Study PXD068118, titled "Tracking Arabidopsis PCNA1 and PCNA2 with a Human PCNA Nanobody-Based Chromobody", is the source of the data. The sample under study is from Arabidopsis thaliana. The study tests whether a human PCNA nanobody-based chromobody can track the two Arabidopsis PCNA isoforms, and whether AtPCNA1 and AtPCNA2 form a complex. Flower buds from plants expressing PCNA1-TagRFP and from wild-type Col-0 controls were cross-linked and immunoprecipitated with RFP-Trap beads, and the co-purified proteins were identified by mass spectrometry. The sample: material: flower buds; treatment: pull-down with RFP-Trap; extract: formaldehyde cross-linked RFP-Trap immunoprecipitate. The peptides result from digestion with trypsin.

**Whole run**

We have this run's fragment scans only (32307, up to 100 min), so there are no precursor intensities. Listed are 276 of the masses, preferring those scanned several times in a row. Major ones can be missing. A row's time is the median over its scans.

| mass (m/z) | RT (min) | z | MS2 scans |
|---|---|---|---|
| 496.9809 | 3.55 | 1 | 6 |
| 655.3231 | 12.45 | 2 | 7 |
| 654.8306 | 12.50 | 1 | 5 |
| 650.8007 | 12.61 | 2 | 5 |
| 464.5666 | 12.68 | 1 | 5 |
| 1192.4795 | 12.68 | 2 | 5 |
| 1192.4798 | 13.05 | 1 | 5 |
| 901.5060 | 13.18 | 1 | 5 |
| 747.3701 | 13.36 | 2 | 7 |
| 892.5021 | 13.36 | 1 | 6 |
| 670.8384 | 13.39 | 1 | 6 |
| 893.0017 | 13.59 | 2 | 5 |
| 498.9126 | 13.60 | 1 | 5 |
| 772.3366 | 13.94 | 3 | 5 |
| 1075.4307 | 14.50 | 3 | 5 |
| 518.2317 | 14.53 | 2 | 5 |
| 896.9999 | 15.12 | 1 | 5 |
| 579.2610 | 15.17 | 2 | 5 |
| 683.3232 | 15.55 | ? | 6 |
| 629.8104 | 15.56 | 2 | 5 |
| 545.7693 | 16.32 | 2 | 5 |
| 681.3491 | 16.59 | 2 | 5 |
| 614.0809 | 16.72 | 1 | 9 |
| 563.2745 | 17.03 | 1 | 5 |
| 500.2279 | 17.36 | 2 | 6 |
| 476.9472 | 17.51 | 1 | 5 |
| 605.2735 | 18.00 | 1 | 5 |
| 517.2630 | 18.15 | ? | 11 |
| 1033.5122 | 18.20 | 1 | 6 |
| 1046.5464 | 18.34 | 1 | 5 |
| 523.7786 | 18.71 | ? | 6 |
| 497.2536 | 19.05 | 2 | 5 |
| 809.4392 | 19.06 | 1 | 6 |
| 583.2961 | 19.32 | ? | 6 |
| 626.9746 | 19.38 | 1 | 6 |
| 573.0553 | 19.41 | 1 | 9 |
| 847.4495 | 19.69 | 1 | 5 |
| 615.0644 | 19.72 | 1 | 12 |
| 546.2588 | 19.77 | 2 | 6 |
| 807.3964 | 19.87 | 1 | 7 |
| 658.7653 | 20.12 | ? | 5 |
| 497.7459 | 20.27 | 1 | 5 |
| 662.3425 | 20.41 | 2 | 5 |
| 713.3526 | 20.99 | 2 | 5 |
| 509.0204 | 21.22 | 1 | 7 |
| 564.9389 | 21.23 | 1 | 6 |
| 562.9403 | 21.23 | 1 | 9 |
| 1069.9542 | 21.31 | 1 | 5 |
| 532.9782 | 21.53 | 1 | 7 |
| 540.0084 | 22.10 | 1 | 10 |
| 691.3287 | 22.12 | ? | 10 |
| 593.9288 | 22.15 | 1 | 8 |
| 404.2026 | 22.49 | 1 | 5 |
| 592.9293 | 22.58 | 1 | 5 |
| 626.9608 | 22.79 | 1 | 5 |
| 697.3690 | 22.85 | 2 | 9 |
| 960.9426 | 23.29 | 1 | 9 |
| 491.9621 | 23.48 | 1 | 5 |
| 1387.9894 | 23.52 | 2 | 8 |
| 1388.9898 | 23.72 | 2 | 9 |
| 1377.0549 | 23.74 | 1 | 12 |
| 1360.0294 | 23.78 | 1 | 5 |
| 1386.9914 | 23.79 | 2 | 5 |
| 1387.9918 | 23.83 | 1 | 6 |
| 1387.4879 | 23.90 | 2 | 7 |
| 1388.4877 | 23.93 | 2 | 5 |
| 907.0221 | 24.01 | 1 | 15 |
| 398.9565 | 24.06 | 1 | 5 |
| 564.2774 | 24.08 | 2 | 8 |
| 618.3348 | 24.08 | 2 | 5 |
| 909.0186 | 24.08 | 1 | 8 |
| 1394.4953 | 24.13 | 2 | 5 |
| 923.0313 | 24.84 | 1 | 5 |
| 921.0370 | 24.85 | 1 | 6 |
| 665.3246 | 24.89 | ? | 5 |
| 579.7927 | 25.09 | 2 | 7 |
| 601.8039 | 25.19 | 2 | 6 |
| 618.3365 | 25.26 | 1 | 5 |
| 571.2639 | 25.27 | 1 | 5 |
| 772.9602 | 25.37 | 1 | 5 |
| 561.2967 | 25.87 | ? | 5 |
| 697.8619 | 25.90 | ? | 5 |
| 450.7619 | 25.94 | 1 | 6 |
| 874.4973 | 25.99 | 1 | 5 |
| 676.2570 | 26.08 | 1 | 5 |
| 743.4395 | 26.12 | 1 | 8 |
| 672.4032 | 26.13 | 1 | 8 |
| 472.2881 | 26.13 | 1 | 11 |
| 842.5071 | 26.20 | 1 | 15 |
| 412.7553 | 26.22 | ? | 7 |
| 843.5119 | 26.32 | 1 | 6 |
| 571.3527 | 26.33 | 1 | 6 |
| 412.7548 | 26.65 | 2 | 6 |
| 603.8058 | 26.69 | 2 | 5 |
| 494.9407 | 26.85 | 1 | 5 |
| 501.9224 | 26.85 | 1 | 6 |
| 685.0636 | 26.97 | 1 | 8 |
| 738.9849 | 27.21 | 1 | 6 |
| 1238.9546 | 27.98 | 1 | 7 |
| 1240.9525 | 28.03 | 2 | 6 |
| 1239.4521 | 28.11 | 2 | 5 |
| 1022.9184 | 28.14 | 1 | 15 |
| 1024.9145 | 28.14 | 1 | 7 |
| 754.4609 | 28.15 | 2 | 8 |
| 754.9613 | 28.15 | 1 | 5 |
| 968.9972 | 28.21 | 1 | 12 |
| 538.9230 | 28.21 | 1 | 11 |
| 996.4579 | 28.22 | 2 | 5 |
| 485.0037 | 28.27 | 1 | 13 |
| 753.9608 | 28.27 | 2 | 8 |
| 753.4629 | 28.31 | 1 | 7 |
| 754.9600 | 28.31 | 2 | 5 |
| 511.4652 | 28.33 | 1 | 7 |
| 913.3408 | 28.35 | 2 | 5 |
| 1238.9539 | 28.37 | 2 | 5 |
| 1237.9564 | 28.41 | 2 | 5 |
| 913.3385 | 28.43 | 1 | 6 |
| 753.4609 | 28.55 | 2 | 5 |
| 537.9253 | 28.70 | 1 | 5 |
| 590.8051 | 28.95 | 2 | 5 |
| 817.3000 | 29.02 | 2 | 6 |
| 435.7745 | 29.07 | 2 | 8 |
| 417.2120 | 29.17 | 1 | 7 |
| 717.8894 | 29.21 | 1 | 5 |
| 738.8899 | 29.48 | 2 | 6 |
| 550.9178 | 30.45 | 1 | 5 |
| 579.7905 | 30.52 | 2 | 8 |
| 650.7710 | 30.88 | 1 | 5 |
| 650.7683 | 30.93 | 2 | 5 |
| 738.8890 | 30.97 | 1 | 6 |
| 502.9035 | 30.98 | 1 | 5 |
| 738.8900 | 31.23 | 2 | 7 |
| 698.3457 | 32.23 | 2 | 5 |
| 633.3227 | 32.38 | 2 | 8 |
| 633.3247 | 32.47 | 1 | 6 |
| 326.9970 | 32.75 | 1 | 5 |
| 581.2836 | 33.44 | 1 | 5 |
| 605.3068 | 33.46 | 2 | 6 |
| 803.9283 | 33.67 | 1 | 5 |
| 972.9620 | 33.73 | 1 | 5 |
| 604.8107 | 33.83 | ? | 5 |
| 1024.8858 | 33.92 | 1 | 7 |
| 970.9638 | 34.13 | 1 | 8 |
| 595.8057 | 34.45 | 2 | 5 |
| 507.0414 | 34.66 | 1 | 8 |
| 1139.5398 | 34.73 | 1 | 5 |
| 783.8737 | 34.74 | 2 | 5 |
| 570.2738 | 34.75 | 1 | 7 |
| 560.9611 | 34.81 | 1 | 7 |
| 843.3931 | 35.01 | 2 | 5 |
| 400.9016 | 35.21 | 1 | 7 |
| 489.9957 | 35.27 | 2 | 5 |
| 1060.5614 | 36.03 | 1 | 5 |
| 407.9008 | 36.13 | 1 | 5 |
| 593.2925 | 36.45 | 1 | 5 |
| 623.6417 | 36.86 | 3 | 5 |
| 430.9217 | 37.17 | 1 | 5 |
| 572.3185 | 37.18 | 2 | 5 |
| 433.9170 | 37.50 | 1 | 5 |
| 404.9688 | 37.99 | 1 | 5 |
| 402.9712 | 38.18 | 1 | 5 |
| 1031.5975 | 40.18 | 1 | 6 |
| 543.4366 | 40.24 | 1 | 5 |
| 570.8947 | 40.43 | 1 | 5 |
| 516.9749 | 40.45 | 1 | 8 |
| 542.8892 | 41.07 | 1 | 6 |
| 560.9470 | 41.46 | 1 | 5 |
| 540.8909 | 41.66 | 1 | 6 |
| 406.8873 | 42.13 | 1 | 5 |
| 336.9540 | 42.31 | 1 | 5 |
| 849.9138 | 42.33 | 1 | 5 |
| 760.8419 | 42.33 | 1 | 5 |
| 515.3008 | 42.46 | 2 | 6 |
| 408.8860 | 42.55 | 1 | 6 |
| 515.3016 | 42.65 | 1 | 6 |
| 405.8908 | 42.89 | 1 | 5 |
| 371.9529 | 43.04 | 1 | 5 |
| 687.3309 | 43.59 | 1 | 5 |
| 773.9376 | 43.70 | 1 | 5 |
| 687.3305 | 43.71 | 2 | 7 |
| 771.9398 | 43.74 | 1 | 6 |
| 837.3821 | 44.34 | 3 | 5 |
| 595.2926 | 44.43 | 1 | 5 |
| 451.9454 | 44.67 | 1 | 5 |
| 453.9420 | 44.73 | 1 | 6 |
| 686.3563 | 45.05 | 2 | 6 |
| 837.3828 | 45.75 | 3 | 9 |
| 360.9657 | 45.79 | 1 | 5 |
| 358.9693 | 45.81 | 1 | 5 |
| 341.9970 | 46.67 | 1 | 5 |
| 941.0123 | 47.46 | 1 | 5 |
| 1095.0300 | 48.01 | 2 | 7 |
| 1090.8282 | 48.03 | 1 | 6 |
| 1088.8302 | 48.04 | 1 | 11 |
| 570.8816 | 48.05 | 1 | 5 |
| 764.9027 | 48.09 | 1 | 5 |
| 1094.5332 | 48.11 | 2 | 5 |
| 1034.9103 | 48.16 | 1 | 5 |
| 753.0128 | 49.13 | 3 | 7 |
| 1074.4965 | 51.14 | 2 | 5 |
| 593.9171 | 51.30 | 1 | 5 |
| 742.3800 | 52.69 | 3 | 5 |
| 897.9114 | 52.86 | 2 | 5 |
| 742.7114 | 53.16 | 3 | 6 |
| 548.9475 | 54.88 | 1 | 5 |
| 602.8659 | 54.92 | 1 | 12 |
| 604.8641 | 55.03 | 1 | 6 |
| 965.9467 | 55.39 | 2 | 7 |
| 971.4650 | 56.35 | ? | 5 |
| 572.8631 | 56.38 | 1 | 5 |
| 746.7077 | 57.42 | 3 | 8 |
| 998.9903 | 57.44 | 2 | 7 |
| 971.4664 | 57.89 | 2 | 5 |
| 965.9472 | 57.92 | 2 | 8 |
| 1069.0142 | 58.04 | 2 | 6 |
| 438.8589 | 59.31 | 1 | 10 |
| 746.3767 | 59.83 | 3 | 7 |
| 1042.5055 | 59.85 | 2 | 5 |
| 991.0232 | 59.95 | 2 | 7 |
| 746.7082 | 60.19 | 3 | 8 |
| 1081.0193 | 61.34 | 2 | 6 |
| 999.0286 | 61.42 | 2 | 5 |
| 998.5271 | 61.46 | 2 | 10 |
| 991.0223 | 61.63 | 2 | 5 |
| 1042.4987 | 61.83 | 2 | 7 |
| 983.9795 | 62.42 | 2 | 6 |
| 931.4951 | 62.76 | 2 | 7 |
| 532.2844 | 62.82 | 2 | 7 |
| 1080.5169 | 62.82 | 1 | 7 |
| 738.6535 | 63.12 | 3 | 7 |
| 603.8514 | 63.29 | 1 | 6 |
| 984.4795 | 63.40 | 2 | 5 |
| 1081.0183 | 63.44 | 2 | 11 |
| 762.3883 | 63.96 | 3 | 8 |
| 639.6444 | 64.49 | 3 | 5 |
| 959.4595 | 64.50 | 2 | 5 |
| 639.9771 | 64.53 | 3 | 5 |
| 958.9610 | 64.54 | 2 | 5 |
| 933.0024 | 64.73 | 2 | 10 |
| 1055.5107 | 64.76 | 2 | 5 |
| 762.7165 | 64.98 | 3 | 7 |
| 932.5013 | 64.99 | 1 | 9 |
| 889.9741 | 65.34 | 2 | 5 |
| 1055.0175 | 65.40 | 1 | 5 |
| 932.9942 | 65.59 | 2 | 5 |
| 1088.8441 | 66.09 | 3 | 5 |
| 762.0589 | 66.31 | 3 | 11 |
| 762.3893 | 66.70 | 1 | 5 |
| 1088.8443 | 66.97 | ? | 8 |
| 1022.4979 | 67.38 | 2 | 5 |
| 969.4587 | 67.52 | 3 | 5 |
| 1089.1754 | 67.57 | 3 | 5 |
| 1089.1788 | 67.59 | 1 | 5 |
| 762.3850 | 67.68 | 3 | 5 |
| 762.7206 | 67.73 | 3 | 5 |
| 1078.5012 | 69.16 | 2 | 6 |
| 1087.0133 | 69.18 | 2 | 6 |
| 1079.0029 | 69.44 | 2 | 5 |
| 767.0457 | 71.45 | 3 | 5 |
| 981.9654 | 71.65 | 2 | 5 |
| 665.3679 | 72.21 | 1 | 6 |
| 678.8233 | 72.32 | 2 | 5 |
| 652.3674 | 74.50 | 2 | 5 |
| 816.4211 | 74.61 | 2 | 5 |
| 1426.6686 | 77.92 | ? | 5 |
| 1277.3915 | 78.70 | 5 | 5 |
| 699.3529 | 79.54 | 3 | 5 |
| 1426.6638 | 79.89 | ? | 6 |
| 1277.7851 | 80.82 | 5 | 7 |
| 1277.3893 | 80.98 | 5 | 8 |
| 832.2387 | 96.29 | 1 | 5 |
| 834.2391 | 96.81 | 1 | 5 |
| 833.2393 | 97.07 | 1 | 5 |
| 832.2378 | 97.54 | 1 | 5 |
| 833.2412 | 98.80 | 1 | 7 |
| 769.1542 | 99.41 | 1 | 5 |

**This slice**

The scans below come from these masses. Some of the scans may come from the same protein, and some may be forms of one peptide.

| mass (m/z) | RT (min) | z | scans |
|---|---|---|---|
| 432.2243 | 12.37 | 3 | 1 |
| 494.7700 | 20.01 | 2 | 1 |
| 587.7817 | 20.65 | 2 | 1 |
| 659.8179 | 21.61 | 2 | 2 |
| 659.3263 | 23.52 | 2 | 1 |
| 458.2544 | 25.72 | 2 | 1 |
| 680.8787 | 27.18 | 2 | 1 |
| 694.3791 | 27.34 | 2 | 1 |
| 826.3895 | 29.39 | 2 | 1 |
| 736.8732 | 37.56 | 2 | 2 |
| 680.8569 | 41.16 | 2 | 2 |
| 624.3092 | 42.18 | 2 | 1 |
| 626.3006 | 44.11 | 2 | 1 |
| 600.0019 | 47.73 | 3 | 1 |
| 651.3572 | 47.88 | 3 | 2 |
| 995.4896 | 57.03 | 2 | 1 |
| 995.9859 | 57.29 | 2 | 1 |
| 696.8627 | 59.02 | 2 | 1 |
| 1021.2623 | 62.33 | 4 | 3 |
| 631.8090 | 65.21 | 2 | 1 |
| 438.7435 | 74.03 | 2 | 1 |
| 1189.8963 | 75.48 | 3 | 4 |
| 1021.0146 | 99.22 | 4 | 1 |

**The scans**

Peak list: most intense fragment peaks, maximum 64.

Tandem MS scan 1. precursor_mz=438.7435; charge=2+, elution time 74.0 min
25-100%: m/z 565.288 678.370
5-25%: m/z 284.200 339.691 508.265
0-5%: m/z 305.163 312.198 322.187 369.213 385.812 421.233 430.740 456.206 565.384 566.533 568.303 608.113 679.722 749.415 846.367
Rank 1: PTIGVDFK
Posterior probability: 0.35
Source protein: Ras-related protein RABC1 (RABC1, O23657) (or a close relative), if the peptide is right
Fragment annotation: y5+ (565.29) | y6+ (678.37) | y4+ (508.27) | a3+ (284.20) | y6++ (339.69) | b4+ (369.21) | b3+ (312.20)

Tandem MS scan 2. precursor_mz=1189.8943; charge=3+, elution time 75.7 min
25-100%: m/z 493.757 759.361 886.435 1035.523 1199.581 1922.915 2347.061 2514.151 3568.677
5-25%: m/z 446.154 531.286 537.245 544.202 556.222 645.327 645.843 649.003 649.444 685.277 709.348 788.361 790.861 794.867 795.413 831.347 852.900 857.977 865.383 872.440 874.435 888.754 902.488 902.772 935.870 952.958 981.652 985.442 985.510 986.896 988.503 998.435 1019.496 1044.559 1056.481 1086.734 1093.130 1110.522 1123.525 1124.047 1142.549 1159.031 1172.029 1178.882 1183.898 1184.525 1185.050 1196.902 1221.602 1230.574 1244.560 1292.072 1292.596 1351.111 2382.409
Rank 1: TPEVTC[+57.0215]VVVDVSQDDPEVQFTWYINNEQVR isolated at M+1
Posterior probability: 0.70
Other contenders: TPEVTC[+57.0215]VVVDVSQ[+0.9840]DDPEVQFTWYINNEQVR [0.20]
Deamidation and a 13C precursor both add about 1 Da.
Fragment annotation (top candidate): y6+ (759.36) | b22-H2O+ (2514.15) | y15+ (1922.92) | y8+ (1035.52) | b8+ (886.44) | b11+ (1199.58) | b9+ (985.51) | precursor-NH3+++ (1183.90) | y19++ (1184.53) | y4+ (531.29) | y16++ (1019.50) | y9+ (1221.60) | y28+++ (1123.53) | y5+ (645.33) | y15-H2O++ (952.96)

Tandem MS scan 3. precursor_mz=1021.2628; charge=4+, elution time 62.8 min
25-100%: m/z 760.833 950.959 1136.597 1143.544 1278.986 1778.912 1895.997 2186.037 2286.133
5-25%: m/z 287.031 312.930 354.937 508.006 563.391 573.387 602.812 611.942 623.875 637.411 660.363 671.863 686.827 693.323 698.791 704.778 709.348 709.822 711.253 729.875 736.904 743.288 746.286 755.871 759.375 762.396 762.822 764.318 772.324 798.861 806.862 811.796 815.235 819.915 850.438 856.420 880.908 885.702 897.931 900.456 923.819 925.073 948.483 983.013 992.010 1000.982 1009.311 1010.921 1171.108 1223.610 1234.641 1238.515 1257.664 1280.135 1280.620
Rank 1: not identified

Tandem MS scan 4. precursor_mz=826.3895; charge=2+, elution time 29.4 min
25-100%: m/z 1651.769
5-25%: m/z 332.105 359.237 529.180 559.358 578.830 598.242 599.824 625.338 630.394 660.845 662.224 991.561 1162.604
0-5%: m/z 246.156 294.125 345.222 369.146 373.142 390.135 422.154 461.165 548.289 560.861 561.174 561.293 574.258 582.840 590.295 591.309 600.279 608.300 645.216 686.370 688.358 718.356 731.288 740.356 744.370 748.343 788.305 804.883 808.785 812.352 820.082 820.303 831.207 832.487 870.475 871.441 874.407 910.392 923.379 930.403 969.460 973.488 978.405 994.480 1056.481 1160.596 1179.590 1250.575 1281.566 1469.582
Rank 1: TN[+0.9840]DSAGDGTTTASILAR
Posterior probability: 0.98
Source protein: Chaperonin 60 subunit alpha 1, chloroplastic (CPN60A1, P21238)
Fragment annotation: precursor+ (1651.77) | y12+ (1162.60) | b7+ (662.22) | b3+ (332.11) | y6+ (630.39) | y5+ (559.36) | b6-H2O+ (529.18) | y3+ (359.24) | y14++ (660.85) | y8+ (832.49) | y2+ (246.16) | y15++ (718.36) | b9+ (820.30)

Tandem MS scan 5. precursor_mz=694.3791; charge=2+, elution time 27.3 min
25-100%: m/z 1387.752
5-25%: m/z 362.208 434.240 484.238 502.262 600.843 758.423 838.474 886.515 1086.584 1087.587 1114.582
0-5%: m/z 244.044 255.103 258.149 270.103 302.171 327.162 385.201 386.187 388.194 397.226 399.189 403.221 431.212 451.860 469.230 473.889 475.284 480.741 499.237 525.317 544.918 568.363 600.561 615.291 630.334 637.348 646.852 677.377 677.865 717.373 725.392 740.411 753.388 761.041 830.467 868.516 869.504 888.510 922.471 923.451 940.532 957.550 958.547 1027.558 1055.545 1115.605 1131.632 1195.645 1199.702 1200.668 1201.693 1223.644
Rank 1: STLEAKPWISQK
Posterior probability: 0.99
Source protein: Small ribosomal subunit protein cS23z (At1g68590, Q9SX22)
Fragment annotation: precursor+ (1387.75) | y6+ (758.42) | y7+ (886.52) | y9+ isotope (1087.59) | b5-H2O+ (484.24) | y3+ (362.21) | y9+ (1086.58) | int(KPWI) (525.32) | y2-NH3+ (258.15) | y6-H2O+ (740.41) | y7-H2O+ (868.52) | y8-NH3+ (940.53) | y7-NH3+ (869.50) | b3+ (302.17) | y8+ (957.55) | b4+ (431.21) | b6+ (630.33) | a4+ (403.22) | b11-H2O+ (1223.64) | y4+ (475.28) | int(PWI) (397.23) | y10+ (1199.70)

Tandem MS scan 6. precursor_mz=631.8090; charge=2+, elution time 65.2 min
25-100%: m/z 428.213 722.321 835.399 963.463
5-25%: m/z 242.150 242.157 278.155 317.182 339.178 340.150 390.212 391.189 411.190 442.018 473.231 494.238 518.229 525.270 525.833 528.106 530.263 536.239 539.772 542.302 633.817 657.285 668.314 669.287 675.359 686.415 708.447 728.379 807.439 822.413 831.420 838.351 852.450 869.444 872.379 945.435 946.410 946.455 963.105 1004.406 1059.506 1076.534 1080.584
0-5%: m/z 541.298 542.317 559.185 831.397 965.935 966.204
Rank 1: DALQLWEEMK
Posterior probability: 0.99
Source protein: Pentatricopeptide repeat-containing protein At5g46580, chloroplastic (At5g46580, Q9LS25)
Fragment annotation: y6+ (835.40) | y5+ (722.32) | y7+ (963.46) | b4+ (428.21) | int(LQ) (242.15) | y7-H2O+ (945.44) | y4-H2O+ (518.23) | y4+ (536.24) | y8+ (1076.53) | y8-NH3+ (1059.51) | y8-NH3++ (530.26) | y2+ (278.16) | y7-H2O++ (473.23) | b4-NH3+ (411.19) | b5+ (541.30)

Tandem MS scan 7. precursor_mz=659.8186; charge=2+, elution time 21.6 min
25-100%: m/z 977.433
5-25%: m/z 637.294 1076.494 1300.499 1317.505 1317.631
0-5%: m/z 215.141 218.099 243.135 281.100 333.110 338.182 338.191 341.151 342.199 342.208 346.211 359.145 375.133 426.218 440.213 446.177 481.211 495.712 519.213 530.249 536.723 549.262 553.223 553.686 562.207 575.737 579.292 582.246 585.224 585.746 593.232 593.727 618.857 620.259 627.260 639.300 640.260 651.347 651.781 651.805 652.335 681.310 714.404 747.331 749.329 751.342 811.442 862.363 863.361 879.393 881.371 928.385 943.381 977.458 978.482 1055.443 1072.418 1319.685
Rank 1: EIVPENPN[+0.9840]SYR
Posterior probability: 0.85
Source protein: Large ribosomal subunit protein bL27c (RPL27, Q9FLN4)
Fragment annotation: y8+ (977.43) | y9+ (1076.49) | y5+ (637.29) | y2+ (338.18) | b2+ (243.14) | b3+ (342.20) | int(PENPN[+0.9840]) (553.22) | a2+ (215.14) | y6+ (751.34) | y9-NH3++ (530.25) | int(VPEN) (440.21) | y7-NH3+ (863.36) | int(PENPN[+0.9840]S) (640.26) | y5-NH3+ (620.26) | y7-H2O+ (862.36)

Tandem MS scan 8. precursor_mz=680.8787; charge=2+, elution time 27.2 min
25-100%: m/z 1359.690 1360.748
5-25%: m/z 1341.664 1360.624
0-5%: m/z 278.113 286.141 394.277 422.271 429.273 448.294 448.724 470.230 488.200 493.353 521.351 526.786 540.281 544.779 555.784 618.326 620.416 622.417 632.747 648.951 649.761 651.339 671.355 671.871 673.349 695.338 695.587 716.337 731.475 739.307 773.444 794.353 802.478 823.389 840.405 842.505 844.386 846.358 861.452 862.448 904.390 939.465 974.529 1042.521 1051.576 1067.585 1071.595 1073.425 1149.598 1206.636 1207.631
Rank 1: unassigned

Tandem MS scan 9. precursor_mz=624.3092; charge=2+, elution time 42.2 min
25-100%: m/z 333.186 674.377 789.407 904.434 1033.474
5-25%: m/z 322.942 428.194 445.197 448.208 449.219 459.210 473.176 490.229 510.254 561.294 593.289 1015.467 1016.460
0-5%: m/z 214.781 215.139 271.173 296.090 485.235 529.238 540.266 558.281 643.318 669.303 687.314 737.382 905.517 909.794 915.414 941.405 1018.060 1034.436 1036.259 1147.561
Rank 1: TLEDDIIDSAR
Posterior probability: 0.99
Source protein: Ribonuclease J (RNJ, Q84W56)
Fragment annotation: y9+ (1033.47) | y8+ (904.43) | y6+ (674.38) | y7+ (789.41) | y3+ (333.19) | y5+ (561.29) | y4+ (448.21) | b4+ (459.21) | y9-H2O+ (1015.47) | y9-NH3+ (1016.46) | b6-H2O+ (669.30) | b6+ (687.31) | b2+ (215.14) | b8+ (915.41)

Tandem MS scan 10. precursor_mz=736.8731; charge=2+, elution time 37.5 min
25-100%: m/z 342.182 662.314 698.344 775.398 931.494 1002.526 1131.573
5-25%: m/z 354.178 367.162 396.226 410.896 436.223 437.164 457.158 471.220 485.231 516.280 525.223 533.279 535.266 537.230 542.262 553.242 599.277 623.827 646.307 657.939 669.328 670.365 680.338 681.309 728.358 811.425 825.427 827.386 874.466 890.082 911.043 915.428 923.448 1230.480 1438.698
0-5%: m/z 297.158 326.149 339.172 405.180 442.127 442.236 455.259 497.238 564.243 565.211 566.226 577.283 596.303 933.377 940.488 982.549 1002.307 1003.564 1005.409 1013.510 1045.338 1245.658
Rank 1: NNLEAGVIEPAMSK
Posterior probability: 0.99
Source protein: T-complex protein 1 subunit alpha (CCT1, P28769)
Fragment annotation: y9+ (931.49) | y7+ (775.40) | y6+ (662.31) | y10+ (1002.53) | b3+ (342.18) | y11+ (1131.57) | b7+ (698.34) | y5+ (533.28) | b5+ (542.26) | b4+ (471.22) | b8+ (811.43) | y8+ (874.47) | b7-NH3+ (681.31) | y4+ (436.22) | precursor-NH3++ (728.36) | b5-NH3+ (525.22) | b6+ (599.28) | b7-H2O+ (680.34) | b9-NH3+ (923.45) | b9+ (940.49)

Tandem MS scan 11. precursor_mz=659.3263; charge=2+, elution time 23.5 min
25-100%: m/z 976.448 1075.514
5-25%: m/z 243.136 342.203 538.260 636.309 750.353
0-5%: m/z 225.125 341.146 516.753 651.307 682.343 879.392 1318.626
Against scan 7, the neutral mass is about 0.98 Da lighter. Shared peaks include scan 7's b2+ and b3+. Moved by the same mass: scan 7's y5+ to 636.31, y6+ to 750.35, y8+ to 976.45, y9+ to 1075.51.
Rank 1: EIVPENPNSYR
Posterior probability: 0.99
Source protein: Large ribosomal subunit protein bL27c (RPL27, Q9FLN4)
Fragment annotation: y8+ (976.45) | y9+ (1075.51) | y5+ (636.31) | y6+ (750.35) | y9++ (538.26) | b3+ (342.20) | b2+ (243.14) | y7+ (879.39) | b6+ (682.34) | int(PEN) (341.15) | b2-H2O+ (225.13)

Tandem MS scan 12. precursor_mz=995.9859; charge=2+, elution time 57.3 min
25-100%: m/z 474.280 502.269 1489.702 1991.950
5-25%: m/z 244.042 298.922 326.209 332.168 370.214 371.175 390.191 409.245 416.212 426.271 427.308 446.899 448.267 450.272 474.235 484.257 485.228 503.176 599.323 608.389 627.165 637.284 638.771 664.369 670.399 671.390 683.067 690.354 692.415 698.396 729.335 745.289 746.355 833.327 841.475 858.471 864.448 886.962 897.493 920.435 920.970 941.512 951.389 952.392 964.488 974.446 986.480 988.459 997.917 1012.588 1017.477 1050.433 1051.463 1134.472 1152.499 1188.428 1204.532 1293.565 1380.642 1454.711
Rank 1: MSLGLPVAATVN[+0.9840]C[+57.0215]ADNTGAK
Posterior probability: 0.35
Other contenders: MSLGLPVAATVNC[+57.0215]ADN[+0.9840]TGAK [0.35]
These differ only in where the modification sits.
Source protein: Large ribosomal subunit protein uL14x/uL14z/uL14y (RPL23A, P49690), if the peptide is right
Fragment annotation (top candidate): y15+ (1489.70) | b5+ (502.27) | y13+ (1293.57) | y13-NH3++ (638.77) | b3+ (332.17) | y9+ isotope (952.39) | y9+ (951.39) | y18++ (886.96) | y10+ (1050.43) | b4-H2O+ (371.18) | b7+ (698.40) | y11-NH3+ (1134.47) | y12-H2O+ (1204.53) | b10+ (941.51) | a7+ (670.40) | b5-H2O+ (484.26) | b6+ (599.32)

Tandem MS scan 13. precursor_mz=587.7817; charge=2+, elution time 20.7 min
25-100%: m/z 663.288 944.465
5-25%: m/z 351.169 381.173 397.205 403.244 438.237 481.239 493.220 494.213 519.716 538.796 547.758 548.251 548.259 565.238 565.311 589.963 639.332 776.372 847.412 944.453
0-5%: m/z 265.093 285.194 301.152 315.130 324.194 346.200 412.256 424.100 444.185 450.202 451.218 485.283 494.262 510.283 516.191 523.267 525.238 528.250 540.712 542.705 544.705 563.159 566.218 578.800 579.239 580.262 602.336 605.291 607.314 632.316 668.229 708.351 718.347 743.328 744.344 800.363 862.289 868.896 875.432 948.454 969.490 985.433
Rank 1: ETPAIDVC[+57.0215]NR
Posterior probability: 0.99
Source protein: UDP-glucose 6-dehydrogenase 1 (UGD1, Q9FZE1)
Fragment annotation: y8+ (944.47) | y5+ (663.29) | y6+ (776.37) | y4+ (548.26) | y7+ (847.41) | b4-H2O+ (381.17) | b5-H2O+ (494.26) | b7-H2O+ (708.35)

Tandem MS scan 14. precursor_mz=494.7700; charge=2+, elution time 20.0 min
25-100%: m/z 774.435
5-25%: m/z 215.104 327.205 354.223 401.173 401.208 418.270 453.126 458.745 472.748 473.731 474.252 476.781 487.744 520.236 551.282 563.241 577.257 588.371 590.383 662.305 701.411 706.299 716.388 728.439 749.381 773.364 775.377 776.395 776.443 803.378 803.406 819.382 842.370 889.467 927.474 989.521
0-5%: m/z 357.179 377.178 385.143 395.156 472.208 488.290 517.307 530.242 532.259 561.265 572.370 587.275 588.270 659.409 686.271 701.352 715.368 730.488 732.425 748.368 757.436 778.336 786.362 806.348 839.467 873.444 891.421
Rank 1: DVN[+0.9840]AAVGTIK
Posterior probability: 0.98
Source protein: Tubulin alpha-2 chain (TUBA2, B9DGT7) (or a close relative)
Fragment annotation: y8+ (774.44) | y6+ (588.37) | b2+ (215.10) | y4+ (418.27) | b4+ (401.17) | b5+ (472.21) | y7+ (659.41) | int(VN[+0.9840]AA) (357.18)

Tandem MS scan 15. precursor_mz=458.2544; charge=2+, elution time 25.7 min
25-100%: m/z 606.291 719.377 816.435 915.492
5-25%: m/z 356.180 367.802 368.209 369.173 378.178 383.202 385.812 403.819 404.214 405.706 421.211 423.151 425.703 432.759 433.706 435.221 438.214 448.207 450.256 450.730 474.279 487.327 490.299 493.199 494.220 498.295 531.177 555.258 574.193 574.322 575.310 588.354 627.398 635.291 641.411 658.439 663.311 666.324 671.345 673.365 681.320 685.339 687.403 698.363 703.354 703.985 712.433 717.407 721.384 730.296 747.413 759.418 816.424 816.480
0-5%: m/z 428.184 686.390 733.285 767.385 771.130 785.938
Rank 1: VPLIN[+0.9840]C[+57.0215]AK
Posterior probability: 0.98
Source protein: T-complex protein 1 subunit alpha (CCT1, P28769)
Fragment annotation: precursor+ (915.49) | y6+ (719.38) | y5+ (606.29) | y7+ (816.42) | y4+ (493.20) | y3+ (378.18) | b6-NH3+ (681.32) | b6+ (698.36)

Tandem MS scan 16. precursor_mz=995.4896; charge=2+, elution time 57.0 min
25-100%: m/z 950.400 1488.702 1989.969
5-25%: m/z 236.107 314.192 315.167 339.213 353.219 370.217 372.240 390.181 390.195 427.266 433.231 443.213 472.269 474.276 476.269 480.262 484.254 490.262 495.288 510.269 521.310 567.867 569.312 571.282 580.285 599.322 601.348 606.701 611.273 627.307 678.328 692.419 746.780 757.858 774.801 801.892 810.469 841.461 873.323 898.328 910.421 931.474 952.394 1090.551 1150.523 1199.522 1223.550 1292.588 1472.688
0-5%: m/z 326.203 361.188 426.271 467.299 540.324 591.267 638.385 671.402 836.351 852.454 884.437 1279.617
Rank 1: MSLGLPVAATVNC[+57.0215]ADNTGAK
Posterior probability: 0.90
Source protein: Large ribosomal subunit protein uL14x/uL14z/uL14y (RPL23A, P49690)
Fragment annotation: y15+ (1488.70) | precursor+ (1989.97) | y9+ (950.40) | y5+ (490.26) | b6+ (599.32) | y13+ (1292.59) | y11+ (1150.52) | b5-H2O+ (484.25) | int(TVN) (315.17) | y12++ (611.27) | y8+ (836.35)

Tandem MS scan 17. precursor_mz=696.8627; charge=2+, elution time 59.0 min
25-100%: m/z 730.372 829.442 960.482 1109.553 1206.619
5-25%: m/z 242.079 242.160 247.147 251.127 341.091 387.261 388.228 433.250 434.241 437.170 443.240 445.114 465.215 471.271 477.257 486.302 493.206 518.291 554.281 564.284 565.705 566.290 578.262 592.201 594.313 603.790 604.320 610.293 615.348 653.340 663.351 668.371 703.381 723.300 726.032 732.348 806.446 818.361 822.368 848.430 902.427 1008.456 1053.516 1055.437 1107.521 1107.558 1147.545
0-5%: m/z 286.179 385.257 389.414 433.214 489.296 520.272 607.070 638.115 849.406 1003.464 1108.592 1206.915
Rank 1: SVVFMVDETPIR
Posterior probability: 0.99
Source protein: Xyloglucan endotransglucosylase/hydrolase protein 9 (XTH9, Q8LDW9)
Fragment annotation: y7+ (829.44) | y8+ (960.48) | y6+ (730.37) | y10+ (1206.62) | b6+ (663.35) | y9++ (554.28) | y5+ (615.35) | y4+ (486.30) | y9+ (1107.56) | b4+ (433.25) | y11++ (653.34) | b9+ (1008.46) | b5+ (564.28) | b3+ (286.18) | y3+ (385.26)

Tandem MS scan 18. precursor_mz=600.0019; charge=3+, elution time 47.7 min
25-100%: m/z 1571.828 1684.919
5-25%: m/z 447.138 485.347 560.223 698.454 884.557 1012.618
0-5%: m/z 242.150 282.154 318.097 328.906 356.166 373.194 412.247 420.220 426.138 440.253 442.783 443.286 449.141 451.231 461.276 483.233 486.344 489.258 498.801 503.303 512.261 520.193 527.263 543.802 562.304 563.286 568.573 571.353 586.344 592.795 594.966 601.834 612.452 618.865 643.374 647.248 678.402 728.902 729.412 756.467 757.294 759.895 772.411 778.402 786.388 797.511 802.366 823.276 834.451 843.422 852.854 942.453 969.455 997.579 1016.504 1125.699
Rank 1: IIN[+0.9840]SDEIQSVVNPIKK
Posterior probability: 0.95
Source protein: Large ribosomal subunit protein uL4z (RPL4A, Q9SF40)
Fragment annotation: y14+ (1571.83) | y15+ (1684.92) | y8+ (884.56) | y6+ (698.45) | int(N[+0.9840]SDE) (447.14) | y4+ (485.35) | y9+ (1012.62) | y15-NH3++ (834.45) | y7+ (797.51) | y8++ (442.78) | int(IQ) (242.15) | y11-H2O++ (618.87) | b7+ (786.39) | y13++ (728.90) | y10+ (1125.70)

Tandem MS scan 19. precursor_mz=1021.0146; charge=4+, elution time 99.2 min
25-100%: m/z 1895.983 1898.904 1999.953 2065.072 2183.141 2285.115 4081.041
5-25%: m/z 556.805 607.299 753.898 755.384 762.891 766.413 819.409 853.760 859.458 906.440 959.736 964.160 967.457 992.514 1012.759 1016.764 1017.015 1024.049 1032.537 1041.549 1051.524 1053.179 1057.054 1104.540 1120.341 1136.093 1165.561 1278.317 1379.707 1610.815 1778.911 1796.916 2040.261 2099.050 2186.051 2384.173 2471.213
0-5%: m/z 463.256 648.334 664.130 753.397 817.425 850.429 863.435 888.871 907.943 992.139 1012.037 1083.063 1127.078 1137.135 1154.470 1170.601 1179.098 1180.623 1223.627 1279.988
Rank 1: TFPSVRQSSGLYSLSSVVSVTSSSQPVTC[+57.0215]NVAHPATNTK
Posterior probability: 0.90
Fragment annotation: precursor+ (4081.04) | y19+ (1999.95) | y18+ (1898.90) | y22+ (2285.12) | b18+ (1895.98) | b21+ (2183.14) | b20-NH3+ (2065.07) | b17+ (1796.92) | y21+ (2186.05) | y23+ (2384.17) | y15++ (819.41) | b20++ (1041.55) | y17++ (906.44) | y24+ (2471.21) | y20+ (2099.05) | b14-NH3++ (753.90) | y14++ (755.38) | b20-H2O++ (1032.54) | b17-H2O+ (1778.91) | b15+ (1610.82) | precursor-NH3++++ isotope (1017.02) | y37+++ (1278.32) | precursor-NH3++++ (1016.76) | y27++ (1379.71) | b23++ (1179.10) | b14-H2O++ (753.40) | b23-NH3++ (1170.60) | y4+ (463.26) | b21-H2O++ (1083.06) | b22-NH3++ (1127.08)

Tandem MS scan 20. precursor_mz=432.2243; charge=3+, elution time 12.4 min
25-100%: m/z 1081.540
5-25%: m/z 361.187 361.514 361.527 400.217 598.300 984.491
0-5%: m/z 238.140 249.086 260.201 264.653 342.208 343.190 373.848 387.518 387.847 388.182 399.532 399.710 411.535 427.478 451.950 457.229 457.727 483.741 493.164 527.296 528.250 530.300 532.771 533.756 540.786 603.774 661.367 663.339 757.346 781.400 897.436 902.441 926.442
Rank 1: VNPAN[+0.9840]DRPSAPR
Posterior probability: 0.98
Source protein: Glycine-rich RNA-binding protein 2, mitochondrial (RBG2, Q9SVM8)
Fragment annotation: y10+ (1081.54) | y9+ (984.49) | y10+++ (361.19) | y11++ (598.30) | y7++ (399.71) | y5+ (527.30) | y9-H2O++ (483.74) | y7-NH3+ (781.40) | y8++ (457.23)

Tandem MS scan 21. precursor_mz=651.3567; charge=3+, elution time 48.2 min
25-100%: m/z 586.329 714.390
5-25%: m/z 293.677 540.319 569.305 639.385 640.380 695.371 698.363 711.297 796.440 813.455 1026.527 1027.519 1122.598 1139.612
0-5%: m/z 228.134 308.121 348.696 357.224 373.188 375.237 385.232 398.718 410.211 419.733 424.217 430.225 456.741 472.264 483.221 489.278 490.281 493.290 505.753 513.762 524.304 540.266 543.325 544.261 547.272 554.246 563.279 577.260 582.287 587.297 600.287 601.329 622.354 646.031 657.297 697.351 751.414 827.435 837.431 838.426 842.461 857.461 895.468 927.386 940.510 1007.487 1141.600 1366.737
Rank 1: not identified

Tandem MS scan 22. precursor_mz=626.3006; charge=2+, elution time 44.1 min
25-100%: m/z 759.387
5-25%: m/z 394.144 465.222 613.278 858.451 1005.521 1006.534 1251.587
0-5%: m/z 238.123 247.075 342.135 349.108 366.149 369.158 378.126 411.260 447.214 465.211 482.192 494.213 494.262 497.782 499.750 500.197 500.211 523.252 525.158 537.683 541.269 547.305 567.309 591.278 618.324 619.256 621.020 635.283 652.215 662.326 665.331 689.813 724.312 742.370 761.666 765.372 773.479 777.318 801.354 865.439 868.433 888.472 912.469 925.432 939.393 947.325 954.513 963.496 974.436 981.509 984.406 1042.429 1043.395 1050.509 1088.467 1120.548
Rank 1: MDFVPDESAIK
Posterior probability: 0.99
Source protein: Small ribosomal subunit protein eS17z (RPS17A, P49205) (or a close relative)
Fragment annotation: y7+ (759.39) | b3+ (394.14) | y8+ (858.45) | precursor+ (1251.59) | int(PDESAI) (613.28) | y9+ (1005.52) | y10+ (1120.55) | a3+ (366.15) | b2+ (247.08) | y5+ (547.31) | y6+ (662.33) | int(PDESA) (500.20) | y9-H2O++ (494.26) | y7-NH3+ (742.37)

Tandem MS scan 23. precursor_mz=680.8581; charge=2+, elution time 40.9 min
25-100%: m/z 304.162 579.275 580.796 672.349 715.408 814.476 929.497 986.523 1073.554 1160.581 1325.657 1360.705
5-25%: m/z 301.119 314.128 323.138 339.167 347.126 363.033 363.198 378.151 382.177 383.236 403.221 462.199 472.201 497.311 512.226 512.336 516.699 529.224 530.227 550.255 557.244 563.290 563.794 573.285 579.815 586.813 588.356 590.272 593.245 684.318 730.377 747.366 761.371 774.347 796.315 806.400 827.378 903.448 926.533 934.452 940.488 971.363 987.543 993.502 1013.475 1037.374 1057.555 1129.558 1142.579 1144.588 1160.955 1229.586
Rank 1: SLSSGDVQALVER
Posterior probability: 0.99
Source protein: RanBP2-type domain-containing protein (At1g48570, A0A178W414)
Fragment annotation: y11+ (1160.58) | y6+ (715.41) | precursor+ (1360.71) | y9+ (986.52) | y7+ (814.48) | y10+ (1073.55) | y8+ (929.50) | y11++ (580.80) | y2+ (304.16) | b9-H2O+ (827.38) | y11-H2O+ (1142.58) | b11+ (1057.56) | b6-H2O+ (529.22)

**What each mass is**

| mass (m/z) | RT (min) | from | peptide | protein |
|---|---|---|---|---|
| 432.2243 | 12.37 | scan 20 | VNPAN[+0.9840]DRPSAPR | RBG2 |
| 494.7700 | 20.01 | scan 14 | DVN[+0.9840]AAVGTIK | TUBA2 (or a close relative) |
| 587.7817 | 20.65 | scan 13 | ETPAIDVC[+57.0215]NR | UGD1 |
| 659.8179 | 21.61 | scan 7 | EIVPENPN[+0.9840]SYR | RPL27 |
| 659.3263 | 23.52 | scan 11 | EIVPENPNSYR | RPL27 |
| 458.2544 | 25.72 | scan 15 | VPLIN[+0.9840]C[+57.0215]AK | CCT1 |
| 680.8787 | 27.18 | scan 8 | unlabelled | - |
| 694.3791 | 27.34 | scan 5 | STLEAKPWISQK | At1g68590 |
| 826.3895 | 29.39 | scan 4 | TN[+0.9840]DSAGDGTTTASILAR | CPN60A1 |
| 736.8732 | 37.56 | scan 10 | NNLEAGVIEPAMSK | CCT1 |
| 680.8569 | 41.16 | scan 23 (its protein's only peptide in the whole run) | SLSSGDVQALVER | RanBP2-type domain-containing protein (A0A178W414) (rests on one peptide) |
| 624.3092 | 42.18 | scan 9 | TLEDDIIDSAR | RNJ |
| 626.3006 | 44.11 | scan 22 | MDFVPDESAIK | RPS17A (or a close relative) |
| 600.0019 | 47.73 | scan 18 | IIN[+0.9840]SDEIQSVVNPIKK | RPL4A |
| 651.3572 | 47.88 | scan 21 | unlabelled | - |
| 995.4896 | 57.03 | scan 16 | MSLGLPVAATVNC[+57.0215]ADNTGAK | RPL23A |
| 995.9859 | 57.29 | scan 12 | MSLGLPVAATVN[+0.9840]C[+57.0215]ADNTGAK (only a guess) | RPL23A, if the peptide is right |
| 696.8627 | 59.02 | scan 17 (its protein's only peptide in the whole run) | SVVFMVDETPIR | XTH9 (rests on one peptide) |
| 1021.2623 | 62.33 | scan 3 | unlabelled | - |
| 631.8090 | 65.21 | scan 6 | DALQLWEEMK | At5g46580 |
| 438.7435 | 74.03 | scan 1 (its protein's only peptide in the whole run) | PTIGVDFK (only a guess) | RABC1 (or a close relative), if the peptide is right (rests on one peptide) |
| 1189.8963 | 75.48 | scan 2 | TPEVTC[+57.0215]VVVDVSQDDPEVQFTWYINNEQVR isolated at M+1 (uncertain) | - |
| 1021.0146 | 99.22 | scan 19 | TFPSVRQSSGLYSLSSVVSVTSSSQPVTC[+57.0215]NVAHPATNTK | - |

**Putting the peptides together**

- Scans 10 and 15: 2 peptides of T-complex protein 1 subunit alpha (CCT1, P28769). These scans cover residues 149-156 and 500-513 of its 545 residues.